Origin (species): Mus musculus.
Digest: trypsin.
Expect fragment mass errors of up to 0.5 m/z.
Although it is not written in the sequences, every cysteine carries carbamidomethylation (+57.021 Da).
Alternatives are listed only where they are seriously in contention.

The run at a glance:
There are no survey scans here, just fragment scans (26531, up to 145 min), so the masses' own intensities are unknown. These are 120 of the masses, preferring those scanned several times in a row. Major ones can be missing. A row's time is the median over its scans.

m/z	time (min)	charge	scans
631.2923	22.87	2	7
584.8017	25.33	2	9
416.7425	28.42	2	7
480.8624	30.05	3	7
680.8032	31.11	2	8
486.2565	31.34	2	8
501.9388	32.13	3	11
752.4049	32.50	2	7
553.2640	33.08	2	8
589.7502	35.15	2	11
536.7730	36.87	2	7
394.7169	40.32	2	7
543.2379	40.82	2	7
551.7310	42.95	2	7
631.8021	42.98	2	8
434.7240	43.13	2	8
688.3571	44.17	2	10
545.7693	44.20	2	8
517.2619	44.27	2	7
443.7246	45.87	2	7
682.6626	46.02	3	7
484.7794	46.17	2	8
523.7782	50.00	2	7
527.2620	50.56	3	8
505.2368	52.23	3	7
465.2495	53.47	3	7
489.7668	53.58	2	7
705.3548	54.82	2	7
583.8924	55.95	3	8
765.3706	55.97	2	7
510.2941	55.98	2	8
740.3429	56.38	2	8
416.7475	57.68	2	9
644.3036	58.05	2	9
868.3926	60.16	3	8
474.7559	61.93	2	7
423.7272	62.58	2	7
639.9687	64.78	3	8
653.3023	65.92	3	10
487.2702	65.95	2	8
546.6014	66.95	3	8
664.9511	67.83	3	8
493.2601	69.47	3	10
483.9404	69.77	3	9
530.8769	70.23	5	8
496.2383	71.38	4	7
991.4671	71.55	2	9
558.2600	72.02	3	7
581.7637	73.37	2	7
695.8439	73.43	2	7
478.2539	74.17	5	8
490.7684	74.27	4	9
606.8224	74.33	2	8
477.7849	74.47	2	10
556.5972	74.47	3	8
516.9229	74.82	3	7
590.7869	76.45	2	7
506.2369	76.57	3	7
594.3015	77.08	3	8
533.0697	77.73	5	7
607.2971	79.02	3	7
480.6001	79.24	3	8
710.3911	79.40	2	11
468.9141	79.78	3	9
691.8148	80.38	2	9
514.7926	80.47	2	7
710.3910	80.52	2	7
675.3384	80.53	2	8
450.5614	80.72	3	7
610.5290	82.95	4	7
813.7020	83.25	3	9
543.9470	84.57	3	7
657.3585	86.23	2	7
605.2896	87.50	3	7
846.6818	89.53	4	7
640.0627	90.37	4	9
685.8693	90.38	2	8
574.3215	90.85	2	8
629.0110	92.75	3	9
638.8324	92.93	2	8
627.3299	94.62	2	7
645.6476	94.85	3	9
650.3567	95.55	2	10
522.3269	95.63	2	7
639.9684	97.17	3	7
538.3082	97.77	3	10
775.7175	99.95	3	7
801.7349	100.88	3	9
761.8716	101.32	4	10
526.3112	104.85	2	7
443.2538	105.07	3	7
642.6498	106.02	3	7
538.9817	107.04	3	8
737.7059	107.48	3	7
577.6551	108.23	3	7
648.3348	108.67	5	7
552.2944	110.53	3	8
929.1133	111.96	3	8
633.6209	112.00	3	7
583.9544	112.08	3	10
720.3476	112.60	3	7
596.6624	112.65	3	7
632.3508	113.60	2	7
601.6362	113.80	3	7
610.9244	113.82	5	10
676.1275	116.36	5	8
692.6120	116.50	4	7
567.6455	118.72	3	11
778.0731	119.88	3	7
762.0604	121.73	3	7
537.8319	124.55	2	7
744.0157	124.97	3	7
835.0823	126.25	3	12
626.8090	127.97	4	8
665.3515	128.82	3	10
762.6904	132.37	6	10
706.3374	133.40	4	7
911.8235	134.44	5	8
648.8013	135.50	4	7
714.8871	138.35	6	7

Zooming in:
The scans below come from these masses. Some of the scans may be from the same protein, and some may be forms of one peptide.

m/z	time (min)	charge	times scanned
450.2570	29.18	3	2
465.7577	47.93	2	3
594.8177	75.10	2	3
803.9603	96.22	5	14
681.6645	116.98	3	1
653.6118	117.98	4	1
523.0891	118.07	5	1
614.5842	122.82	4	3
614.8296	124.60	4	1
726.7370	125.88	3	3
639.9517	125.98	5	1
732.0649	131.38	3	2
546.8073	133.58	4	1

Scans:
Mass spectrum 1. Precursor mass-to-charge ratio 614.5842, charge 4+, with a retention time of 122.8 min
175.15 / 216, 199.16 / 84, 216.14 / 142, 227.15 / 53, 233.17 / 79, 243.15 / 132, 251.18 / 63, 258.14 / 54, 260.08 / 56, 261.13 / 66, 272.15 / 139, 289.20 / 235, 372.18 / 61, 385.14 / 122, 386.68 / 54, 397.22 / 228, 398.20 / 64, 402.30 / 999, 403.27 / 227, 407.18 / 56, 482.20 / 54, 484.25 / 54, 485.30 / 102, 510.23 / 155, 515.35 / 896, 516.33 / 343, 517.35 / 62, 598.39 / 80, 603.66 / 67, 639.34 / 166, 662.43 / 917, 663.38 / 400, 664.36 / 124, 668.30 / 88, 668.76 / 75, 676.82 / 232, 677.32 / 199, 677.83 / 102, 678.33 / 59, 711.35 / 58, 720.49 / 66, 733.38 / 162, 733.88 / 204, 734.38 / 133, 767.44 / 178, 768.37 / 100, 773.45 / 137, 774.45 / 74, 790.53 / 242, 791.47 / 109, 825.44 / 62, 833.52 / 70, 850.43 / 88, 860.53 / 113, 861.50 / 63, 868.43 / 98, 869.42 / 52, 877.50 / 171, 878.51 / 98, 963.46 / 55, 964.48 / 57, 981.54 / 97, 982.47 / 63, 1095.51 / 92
Suggested sequence: MQHLEQTLNKELISQFLLNR
Est. probability: 99%
Close rivals: -
Fragment assignments: y1 = 175.15; b3^2 = 199.16; b2-NH3 = 243.15; y4^2 = 258.14; b2 = 260.08; y2-NH3 = 272.15; y2 = 289.20; b3 = 397.22; b3 isotope = 398.20; y3 = 402.30; y3 isotope = 403.27; b4 = 510.23; y4 = 515.35; y4 isotope = 516.33; b5 = 639.34; y5 = 662.43; y5 isotope = 663.38; b11^2 = 676.82; b12^2 = 733.88; b6 = 767.44; b6 isotope = 768.37; y6-NH3 = 773.45; y6-NH3 isotope = 774.45; y6 = 790.53; y6 isotope = 791.47; b14^2 = 833.52; b7-H2O = 850.43; y7-NH3 = 860.53; y7-NH3 isotope = 861.50; b7 = 868.43; b7 isotope = 869.42; y7 = 877.50; y7 isotope = 878.51; b8-H2O = 963.46; b8 = 981.54; b8 isotope = 982.47; b9 = 1095.51

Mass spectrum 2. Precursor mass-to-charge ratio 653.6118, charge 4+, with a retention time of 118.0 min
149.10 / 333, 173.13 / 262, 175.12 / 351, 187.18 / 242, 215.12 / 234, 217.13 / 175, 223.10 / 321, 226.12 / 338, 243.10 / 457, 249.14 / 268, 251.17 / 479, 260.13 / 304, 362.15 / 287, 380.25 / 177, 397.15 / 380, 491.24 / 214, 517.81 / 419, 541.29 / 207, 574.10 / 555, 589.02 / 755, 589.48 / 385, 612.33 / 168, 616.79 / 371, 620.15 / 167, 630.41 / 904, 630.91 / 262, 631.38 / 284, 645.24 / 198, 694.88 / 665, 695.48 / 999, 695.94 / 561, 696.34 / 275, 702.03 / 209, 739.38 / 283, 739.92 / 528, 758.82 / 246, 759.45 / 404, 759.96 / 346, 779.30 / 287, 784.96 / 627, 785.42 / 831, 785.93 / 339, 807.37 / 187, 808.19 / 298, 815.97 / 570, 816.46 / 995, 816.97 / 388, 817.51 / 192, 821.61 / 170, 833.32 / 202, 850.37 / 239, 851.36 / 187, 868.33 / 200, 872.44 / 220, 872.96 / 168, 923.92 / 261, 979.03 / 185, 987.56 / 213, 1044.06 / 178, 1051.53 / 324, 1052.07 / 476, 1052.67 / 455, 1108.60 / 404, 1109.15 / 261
Against scan 1, the neutral mass is about 156.11 Da heavier. Shared peaks include that scan's b2, b3, b7, b14^2 and y1.
Suggested sequence: MQHLEQTLNKELISQFLLNRR
Est. probability: 99%
Close rivals: -
Fragment assignments: y1 = 175.12; b2 = 260.13; b3 = 397.15; b8^2 = 491.24; y4-NH3 = 541.29; b10^2 = 612.33; y10^2 = 630.41; y11^2 = 694.88; y18^3 or a6 = 739.38; y12^2 = 758.82; y19^3 = 784.96; y13^2 = 816.46; b14^2 = 833.32; b7-H2O = 850.37; b7 = 868.33; y14^2 = 872.44; y16^2 = 987.56; y17^2 = 1052.07; y18^2 = 1108.60

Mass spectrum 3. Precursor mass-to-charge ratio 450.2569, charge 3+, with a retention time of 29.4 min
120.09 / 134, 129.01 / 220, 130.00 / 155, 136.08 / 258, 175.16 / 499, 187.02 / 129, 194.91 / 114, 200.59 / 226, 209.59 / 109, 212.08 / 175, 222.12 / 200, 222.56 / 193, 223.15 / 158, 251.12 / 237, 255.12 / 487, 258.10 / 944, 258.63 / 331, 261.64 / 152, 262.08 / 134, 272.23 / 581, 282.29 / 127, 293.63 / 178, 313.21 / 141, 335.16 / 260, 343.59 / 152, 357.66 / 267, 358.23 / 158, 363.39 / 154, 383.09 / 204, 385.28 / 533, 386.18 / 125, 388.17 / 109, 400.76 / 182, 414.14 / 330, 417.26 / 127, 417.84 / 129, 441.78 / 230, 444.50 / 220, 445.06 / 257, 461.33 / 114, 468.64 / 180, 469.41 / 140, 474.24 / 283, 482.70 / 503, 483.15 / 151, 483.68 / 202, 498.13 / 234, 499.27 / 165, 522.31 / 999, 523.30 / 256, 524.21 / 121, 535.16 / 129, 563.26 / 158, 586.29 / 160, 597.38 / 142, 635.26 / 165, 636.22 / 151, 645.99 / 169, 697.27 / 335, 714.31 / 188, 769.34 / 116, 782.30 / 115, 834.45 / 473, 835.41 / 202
Suggested sequence: RRSDAQIHIPR
Est. probability: 99%
Close rivals: -
Fragment assignments: y1 = 175.16; y2-NH3 or y6^3 = 255.12; b4^2 = 258.10; y2 = 272.23; b5^2 = 293.63; b2 = 313.21; b6^2 = 357.66; y3 = 385.28; y3 isotope = 386.18; b7^2 = 414.14; y7^2 = 417.84; p-H2O^3 = 444.50; b8^2 = 482.70; y4 = 522.31; y4 isotope = 523.30; b5 = 586.29; b6 = 714.31; y7 = 834.45; y7 isotope = 835.41

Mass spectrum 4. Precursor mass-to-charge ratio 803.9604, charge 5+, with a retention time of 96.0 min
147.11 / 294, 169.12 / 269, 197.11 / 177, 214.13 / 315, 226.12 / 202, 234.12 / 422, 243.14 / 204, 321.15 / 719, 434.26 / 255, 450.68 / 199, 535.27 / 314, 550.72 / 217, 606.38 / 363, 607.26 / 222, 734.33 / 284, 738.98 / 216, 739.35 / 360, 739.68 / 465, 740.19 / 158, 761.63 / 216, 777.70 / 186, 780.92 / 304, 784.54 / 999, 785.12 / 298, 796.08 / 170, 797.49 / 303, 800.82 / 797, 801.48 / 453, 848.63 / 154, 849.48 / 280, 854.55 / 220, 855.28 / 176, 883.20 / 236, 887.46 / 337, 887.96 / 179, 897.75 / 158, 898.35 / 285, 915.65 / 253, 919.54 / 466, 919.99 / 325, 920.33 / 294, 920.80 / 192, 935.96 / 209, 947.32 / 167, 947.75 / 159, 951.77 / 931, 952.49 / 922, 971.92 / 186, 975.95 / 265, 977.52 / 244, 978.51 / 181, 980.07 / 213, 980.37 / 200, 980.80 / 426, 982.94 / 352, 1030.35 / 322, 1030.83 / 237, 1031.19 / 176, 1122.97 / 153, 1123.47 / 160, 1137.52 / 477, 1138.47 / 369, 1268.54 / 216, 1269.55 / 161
Suggested sequence: no peptide assigned

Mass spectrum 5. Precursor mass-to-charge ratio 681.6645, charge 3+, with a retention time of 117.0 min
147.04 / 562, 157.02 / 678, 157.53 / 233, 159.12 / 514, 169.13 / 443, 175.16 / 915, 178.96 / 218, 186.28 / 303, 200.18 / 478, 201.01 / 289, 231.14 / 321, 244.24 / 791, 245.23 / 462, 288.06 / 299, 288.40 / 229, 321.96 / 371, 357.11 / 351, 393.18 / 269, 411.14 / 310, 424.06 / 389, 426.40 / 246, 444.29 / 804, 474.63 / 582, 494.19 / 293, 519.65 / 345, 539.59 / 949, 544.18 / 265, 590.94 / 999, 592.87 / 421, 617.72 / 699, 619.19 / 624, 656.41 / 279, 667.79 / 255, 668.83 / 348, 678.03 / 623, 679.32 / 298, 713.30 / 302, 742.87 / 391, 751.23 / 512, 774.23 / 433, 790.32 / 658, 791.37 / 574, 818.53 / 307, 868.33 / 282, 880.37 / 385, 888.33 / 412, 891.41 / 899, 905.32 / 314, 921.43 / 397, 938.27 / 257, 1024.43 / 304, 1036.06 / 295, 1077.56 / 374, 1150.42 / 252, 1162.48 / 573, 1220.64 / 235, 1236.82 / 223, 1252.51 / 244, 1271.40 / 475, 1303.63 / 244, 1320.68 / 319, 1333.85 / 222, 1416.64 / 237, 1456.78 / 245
Suggested sequence: DQ(+0.98)SPASHEIATNLGDFALR
Est. probability: 45%
Close rivals: DQ(+0.98)SPASHEIATNLGDFAIR (45%); DQSPASHEIATN(+0.98)LGDFALR (5%)
Fragment assignments, assuming the first: y1-H2O = 157.02; y1 = 175.16; y2 = 288.06; b10^2 = 519.65; y10^2 = 539.59; y8 = 905.32; y10 = 1077.56; b12 = 1252.51; y13 = 1456.78

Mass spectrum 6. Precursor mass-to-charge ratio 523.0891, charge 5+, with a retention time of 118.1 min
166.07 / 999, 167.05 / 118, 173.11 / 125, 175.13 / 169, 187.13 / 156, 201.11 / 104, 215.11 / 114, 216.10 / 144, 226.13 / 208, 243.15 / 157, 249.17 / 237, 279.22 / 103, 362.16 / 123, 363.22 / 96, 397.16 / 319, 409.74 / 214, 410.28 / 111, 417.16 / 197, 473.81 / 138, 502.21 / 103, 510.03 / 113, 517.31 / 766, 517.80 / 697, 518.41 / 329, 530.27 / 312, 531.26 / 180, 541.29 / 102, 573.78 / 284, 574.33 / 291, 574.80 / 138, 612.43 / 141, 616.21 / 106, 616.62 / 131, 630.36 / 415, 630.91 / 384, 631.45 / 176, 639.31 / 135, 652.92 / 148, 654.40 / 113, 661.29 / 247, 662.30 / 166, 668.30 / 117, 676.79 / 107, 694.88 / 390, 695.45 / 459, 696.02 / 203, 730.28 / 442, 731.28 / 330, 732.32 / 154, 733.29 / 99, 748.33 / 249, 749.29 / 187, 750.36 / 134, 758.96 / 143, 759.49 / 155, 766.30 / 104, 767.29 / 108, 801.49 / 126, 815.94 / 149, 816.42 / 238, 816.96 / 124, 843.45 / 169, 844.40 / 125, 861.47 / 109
The same neutral mass as scan 2, at another charge and at about the same time. Recurring here: that scan's b3, b10^2, y1, y10^2, y11^2 and y12^2.
Suggested sequence: MQHLEQTLNKELISQFLLNRR
Est. probability: 99%
Close rivals: -
Fragment assignments: y2^2 = 166.07; y1 = 175.13; b3 = 397.16; y8^2 = 517.31; y4-NH3 = 541.29; b10^2 = 612.43; y10^2 = 630.36; b5 = 639.31; y5-NH3 = 654.40; b11^2 = 676.79; y11^2 = 694.88; y12^2 = 758.96; b6 = 767.29; y6-NH3 = 801.49; y13^2 = 815.94

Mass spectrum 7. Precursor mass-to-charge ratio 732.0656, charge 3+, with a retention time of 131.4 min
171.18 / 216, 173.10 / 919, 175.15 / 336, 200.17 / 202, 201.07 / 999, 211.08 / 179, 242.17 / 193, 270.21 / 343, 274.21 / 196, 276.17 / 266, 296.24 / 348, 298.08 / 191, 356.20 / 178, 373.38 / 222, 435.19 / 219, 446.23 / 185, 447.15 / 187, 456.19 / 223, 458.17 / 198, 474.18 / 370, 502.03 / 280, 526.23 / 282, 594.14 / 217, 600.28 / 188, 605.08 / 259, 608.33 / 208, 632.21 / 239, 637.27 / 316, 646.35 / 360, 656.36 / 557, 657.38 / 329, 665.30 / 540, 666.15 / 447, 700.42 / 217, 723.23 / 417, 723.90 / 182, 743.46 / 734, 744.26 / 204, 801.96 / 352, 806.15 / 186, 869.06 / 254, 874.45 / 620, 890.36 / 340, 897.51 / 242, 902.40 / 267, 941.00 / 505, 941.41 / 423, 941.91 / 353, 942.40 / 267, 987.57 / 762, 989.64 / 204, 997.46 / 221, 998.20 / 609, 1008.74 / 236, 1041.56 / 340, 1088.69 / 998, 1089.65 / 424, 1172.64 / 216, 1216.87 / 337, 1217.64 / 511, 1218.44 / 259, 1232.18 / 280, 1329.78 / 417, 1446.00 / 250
Suggested sequence: LSISGNYNLKTLM(+15.99)SPLGITR
Est. probability: 90%
Close rivals: LSISGEYNLKTLMSPLGITR with an M+1 precursor (5%)
Different peptides fit this precursor.
Fragment assignments, assuming the first: a2 = 173.10; y1 = 175.15; b2 = 201.07; y2 = 276.17; b3-H2O = 296.24; y4 = 446.23; b5 = 458.17; y6 = 656.36; y7 = 743.46; y15^2 = 869.06; y8 = 890.36; y16^2 = 897.51; y17^2 = 941.00; y18^2 = 997.46

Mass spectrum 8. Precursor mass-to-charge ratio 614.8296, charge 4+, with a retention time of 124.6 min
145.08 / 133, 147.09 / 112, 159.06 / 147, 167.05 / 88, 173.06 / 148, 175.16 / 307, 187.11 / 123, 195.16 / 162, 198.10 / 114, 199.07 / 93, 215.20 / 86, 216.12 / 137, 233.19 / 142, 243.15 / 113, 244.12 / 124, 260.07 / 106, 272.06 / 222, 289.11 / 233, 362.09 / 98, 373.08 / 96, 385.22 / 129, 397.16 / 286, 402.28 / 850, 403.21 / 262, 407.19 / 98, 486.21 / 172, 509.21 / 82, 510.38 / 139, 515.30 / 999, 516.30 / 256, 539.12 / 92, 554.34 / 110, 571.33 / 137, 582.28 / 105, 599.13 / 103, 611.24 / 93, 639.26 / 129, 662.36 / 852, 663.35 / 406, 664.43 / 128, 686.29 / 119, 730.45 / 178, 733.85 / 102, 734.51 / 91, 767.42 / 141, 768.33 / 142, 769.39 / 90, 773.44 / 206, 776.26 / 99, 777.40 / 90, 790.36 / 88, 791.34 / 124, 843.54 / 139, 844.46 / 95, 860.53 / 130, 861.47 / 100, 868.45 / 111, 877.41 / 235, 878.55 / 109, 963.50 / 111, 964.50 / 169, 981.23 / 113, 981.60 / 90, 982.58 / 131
Against scan 1, this peptide measures about 0.98 Da heavier. Recurring here: scan 1's b7, b12^2, y1, y2, y3, y4, y5 and y7.
Suggested sequence: MQHLEQTLN(+0.98)KELISQFLLNR
Est. probability: 70%
Close rivals: MQHLEQTLNKELISQ(+0.98)FLLNR (20%)
Positional isomers that this scan does not fully resolve.
Fragment assignments, assuming the first: y2^2 = 145.08; y1 = 175.16; b2 = 260.07; y2 = 289.11; y3-NH3 = 385.22; b3 = 397.16; y3 = 402.28; y3 isotope = 403.21; y4 = 515.30; y4 isotope = 516.30; a5 = 611.24; b5 = 639.26; y5 = 662.36; y5 isotope = 663.35; b12^2 = 733.85; b6 = 767.42; y6-NH3 = 773.44; y6 or b13^2 = 790.36; b7 = 868.45; y7 = 877.41; y7 isotope = 878.55; b8-H2O = 963.50

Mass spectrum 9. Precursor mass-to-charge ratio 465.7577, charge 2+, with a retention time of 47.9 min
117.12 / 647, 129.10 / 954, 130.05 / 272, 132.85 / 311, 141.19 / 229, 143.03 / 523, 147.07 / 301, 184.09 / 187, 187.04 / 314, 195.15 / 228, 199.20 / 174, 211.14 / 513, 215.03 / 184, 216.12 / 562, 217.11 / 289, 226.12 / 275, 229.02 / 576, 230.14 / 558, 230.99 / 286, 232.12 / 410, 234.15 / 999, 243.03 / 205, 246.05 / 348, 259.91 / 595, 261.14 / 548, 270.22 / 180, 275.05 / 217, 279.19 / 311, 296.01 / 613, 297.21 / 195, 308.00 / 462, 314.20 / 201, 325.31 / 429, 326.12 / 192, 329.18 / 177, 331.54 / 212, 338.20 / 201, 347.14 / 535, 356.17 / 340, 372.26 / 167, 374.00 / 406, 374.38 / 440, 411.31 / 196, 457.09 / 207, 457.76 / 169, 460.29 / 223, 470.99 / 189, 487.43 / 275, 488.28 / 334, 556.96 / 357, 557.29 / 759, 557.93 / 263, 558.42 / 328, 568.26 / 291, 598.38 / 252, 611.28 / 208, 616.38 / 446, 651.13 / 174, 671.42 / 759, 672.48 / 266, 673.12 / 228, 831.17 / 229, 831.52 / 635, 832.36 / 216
Suggested sequence: VCNPIISK
Est. probability: 90%
Close rivals: -
Fragment assignments: y1-H2O = 129.10; y1 = 147.07; a2 = 232.12; y2 = 234.15; b2 = 259.91; y5^2 = 279.19; y3-H2O = 329.18; y3 = 347.14; b3-H2O = 356.17; b3 = 374.00; y4 = 460.29; b4 = 470.99; y5 = 557.29; y6 = 671.42; y6 isotope = 672.48; y7 = 831.52; y7 isotope = 832.36

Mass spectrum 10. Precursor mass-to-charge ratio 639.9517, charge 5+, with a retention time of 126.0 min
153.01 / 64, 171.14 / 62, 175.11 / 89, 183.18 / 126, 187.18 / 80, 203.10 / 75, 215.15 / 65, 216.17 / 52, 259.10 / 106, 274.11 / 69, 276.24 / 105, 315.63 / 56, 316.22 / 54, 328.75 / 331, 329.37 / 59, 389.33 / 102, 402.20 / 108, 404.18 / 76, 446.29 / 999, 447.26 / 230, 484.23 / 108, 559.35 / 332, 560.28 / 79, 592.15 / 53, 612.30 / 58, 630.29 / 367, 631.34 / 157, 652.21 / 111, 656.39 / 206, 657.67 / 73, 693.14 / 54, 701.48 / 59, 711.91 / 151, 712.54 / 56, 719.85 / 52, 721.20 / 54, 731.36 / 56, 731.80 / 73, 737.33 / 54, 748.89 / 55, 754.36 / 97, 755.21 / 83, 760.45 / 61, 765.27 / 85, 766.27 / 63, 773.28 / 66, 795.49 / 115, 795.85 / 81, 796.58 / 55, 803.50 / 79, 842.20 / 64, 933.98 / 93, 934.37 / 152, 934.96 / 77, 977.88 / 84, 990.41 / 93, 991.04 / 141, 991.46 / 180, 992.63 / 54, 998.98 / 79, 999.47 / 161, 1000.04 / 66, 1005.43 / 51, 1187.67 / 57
Compared with scan 7, the neutral mass is about 1001.55 Da heavier. Recurring here: that scan's y1, y2, y4 and y6.
Suggested sequence: SDAQIHIPRLSISGNYNLKTLMSPLGITR
Est. probability: 99%
Close rivals: -
Fragment assignments: y1 = 175.11; b2 = 203.10; y2-NH3 = 259.10; b3 = 274.11; y2 = 276.24; y6^2 = 328.75; y3 = 389.33; b4 = 402.20; y4 = 446.29; y4 isotope = 447.26; y5 = 559.35; y5 isotope = 560.28; b6 = 652.21; y6 = 656.39; b7 = 765.27; b17^2 = 934.37; b18^2 = 990.41

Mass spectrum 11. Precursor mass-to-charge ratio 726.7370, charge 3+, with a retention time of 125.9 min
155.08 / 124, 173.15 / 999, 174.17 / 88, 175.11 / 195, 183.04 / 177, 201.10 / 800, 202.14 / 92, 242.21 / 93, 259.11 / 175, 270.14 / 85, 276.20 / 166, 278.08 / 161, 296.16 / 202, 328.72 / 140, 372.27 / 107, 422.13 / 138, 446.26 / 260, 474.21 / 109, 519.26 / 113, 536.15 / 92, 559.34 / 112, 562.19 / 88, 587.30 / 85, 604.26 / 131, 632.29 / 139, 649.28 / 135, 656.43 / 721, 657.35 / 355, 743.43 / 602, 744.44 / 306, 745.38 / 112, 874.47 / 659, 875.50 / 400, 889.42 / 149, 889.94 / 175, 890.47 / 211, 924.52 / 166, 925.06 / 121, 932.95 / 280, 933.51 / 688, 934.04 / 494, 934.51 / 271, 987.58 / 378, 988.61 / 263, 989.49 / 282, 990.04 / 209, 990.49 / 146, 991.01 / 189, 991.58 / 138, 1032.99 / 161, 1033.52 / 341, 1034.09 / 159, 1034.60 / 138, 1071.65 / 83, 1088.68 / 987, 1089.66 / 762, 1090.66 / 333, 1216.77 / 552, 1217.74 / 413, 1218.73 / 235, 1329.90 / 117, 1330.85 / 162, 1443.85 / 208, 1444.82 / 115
Relative to scan 7, this peptide measures about 15.99 Da lighter. Shared peaks include that scan's b2, y1, y2, y4, y6 and y7. Moved by the same mass, divided by the ion's charge: scan 7's y8 to 874.47, y16^2 to 889.94, y17^2 to 932.95, y18^2 to 989.49.
Suggested sequence: LSISGNYNLKTLMSPLGITR
Est. probability: 99%
Close rivals: -
Fragment assignments: a2 = 173.15; y1 = 175.11; b2-H2O = 183.04; b2 = 201.10; y2-NH3 = 259.11; y2 = 276.20; b3-H2O = 296.16; y6^2 = 328.72; y3-NH3 or y7^2 = 372.27; y4 = 446.26; y5 = 559.34; y6 = 656.43; y6 isotope = 657.35; y7 = 743.43; y7 isotope = 744.44; y8 = 874.47; y8 isotope = 875.50; y16^2 = 889.94; y17^2 = 932.95; y9 = 987.58; y9 isotope = 988.61; y18^2 = 989.49; y19^2 = 1033.52; y10-NH3 = 1071.65; y10 = 1088.68; y10 isotope = 1089.66; y11 = 1216.77; y11 isotope = 1217.74; y12 = 1329.90; y13 = 1443.85; y13 isotope = 1444.82

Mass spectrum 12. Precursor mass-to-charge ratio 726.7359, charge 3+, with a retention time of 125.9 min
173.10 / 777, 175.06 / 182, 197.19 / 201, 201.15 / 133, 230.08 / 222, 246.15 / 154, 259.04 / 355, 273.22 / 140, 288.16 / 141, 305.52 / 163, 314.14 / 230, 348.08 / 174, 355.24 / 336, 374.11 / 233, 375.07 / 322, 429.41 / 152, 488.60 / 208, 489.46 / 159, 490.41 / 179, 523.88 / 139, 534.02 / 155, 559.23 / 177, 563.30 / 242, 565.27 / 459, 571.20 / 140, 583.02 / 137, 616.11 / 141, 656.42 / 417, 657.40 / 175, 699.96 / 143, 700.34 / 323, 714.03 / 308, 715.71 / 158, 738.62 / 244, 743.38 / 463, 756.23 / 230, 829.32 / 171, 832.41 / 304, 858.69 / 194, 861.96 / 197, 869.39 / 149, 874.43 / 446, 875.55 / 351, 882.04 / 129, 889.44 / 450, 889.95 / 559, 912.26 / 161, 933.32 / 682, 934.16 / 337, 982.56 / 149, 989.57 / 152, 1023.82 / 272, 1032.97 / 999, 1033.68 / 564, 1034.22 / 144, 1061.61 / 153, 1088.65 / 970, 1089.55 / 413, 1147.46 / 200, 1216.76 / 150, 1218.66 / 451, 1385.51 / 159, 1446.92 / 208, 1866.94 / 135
The same precursor as scan 11 and at about the same time. The peaks in common include that scan's y6, y7, y8, y10, y11, y16^2, y17^2 and y18^2.
Suggested sequence: LSISGNYNLKTLMSPLGITR
Est. probability: 99%
Close rivals: -
Fragment assignments: a2 = 173.10; y1 = 175.06; b2 = 201.15; b3 = 314.14; y5 = 559.23; y6 = 656.42; y6 isotope = 657.40; y7 = 743.38; b8-NH3 = 832.41; y8 = 874.43; y16^2 = 889.95; y17^2 = 933.32; y18^2 = 989.57; y19^2 = 1032.97; y10 = 1088.65; y10 isotope = 1089.55; y11 = 1216.76

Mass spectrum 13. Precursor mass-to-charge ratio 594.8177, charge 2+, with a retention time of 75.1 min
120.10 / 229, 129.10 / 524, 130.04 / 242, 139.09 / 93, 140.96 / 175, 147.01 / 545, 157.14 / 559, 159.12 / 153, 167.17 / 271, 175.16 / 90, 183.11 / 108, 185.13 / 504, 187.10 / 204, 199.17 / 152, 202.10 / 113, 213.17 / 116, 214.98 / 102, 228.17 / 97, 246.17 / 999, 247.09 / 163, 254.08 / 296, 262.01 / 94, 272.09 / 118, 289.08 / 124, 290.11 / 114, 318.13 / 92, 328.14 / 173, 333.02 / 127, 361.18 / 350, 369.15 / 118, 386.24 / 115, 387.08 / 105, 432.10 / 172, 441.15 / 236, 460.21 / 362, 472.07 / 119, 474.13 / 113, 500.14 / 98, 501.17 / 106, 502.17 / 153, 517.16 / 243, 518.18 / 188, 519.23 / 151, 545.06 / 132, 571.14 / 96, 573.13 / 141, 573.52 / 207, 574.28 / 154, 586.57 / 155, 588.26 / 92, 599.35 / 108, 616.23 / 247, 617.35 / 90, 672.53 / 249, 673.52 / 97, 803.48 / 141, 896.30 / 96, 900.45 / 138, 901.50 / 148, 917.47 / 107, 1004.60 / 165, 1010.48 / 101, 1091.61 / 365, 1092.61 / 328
Suggested sequence: unknown

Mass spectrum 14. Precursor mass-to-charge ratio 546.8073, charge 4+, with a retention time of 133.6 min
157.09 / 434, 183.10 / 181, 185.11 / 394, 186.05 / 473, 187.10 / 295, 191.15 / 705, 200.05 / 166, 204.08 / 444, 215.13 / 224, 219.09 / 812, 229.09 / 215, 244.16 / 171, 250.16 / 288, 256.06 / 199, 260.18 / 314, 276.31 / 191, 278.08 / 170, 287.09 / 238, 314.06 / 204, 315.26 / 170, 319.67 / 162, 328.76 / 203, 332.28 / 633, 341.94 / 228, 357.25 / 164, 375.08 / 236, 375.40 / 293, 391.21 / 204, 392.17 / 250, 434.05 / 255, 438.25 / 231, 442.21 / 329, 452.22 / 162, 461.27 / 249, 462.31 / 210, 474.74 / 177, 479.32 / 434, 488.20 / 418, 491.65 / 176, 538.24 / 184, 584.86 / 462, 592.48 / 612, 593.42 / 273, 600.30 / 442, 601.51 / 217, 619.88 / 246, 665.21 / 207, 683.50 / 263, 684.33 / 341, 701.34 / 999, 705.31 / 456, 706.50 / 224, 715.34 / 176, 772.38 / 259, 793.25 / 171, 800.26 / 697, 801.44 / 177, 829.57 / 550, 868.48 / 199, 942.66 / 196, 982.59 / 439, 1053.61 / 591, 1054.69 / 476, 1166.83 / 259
Suggested sequence: KLDQDTVFALANYILFKGK
Est. probability: 99%
Close rivals: -
Fragment assignments: y2-H2O = 186.05; y2 = 204.08; y3 = 332.28; b3 = 357.25; y4-H2O = 461.27; b8^2 = 474.74; y4 = 479.32; y5 = 592.48; y5 isotope = 593.42; b5 = 600.30; b6-NH3 = 684.33; b6 = 701.34; y6 = 705.31; y6 isotope = 706.50; a7 = 772.38; y14^2 = 793.25; y7 = 868.48; y8 = 982.59; y9 = 1053.61; y9 isotope = 1054.69; y10 = 1166.83

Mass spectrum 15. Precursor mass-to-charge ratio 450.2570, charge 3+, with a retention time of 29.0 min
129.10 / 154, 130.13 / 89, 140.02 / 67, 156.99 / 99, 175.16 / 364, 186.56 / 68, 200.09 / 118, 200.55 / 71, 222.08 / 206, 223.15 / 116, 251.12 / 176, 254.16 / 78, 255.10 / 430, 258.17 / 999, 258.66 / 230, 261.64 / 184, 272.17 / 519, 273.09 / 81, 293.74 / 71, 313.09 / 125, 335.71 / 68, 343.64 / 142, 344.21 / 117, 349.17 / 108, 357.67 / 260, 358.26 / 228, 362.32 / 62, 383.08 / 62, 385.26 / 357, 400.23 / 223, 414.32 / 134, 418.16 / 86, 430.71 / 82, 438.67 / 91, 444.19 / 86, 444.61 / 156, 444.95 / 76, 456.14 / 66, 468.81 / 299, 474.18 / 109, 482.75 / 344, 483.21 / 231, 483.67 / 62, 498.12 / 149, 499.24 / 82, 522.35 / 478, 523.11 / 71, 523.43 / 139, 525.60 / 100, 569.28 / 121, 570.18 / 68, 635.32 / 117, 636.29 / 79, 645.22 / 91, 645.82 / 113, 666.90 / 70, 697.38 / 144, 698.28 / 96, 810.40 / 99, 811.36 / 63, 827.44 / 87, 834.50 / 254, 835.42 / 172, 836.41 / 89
Same precursor as scan 3 and at about the same time. Shared peaks include scan 3's b6^2, b7^2, b8^2, y1, y2, y3, y4 and y7.
Suggested sequence: RRSDAQIHIPR
Est. probability: 99%
Close rivals: -
Fragment assignments: a1 = 129.10; y1 = 175.16; b3^2 = 200.55; y2-H2O = 254.16; y6^3 or y2-NH3 = 255.10; b4^2 = 258.17; y4^2 = 261.64; y2 = 272.17; b5^2 = 293.74; b6^2 = 357.67; y3 = 385.26; b3 = 400.23; b7^2 = 414.32; p-H2O^3 = 444.61; b8^2 = 482.75; y4 = 522.35; y5 = 635.32; b7 = 827.44; y7 = 834.50; y7 isotope = 835.42

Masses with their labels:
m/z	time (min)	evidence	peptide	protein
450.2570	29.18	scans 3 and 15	RRSDAQIHIPR	Serpina1d
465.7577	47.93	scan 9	VCNPIISK	-
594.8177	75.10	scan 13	no label	-
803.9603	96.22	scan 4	no label	-
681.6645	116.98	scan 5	DQ(+0.98)SPASHEIATNLGDFALR (site uncertain)	Serpina1d
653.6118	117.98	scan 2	MQHLEQTLNKELISQFLLNRR	Serpina1d
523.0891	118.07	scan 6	MQHLEQTLNKELISQFLLNRR	Serpina1d
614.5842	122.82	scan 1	MQHLEQTLNKELISQFLLNR	Serpina1d
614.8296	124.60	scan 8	MQHLEQTLN(+0.98)KELISQFLLNR (site uncertain)	Serpina1d
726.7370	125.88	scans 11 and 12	LSISGNYNLKTLMSPLGITR	Serpina1d
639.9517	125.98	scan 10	SDAQIHIPRLSISGNYNLKTLMSPLGITR	Serpina1d
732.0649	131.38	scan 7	LSISGNYNLKTLM(+15.99)SPLGITR	Serpina1d
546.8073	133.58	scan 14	KLDQDTVFALANYILFKGK	Serpina1d (or a close relative)

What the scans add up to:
- Scans 1, 2, 3, 5, 6, 7, 8, 10, 11, 12, 14 and 15: 7 peptides of Alpha-1-antitrypsin 1-4 (Serpina1d, Q00897). These scans cover residues 36-54, 193-211 and 278-328 of its 413 residues. 1 of the peptides could also come from a close relative.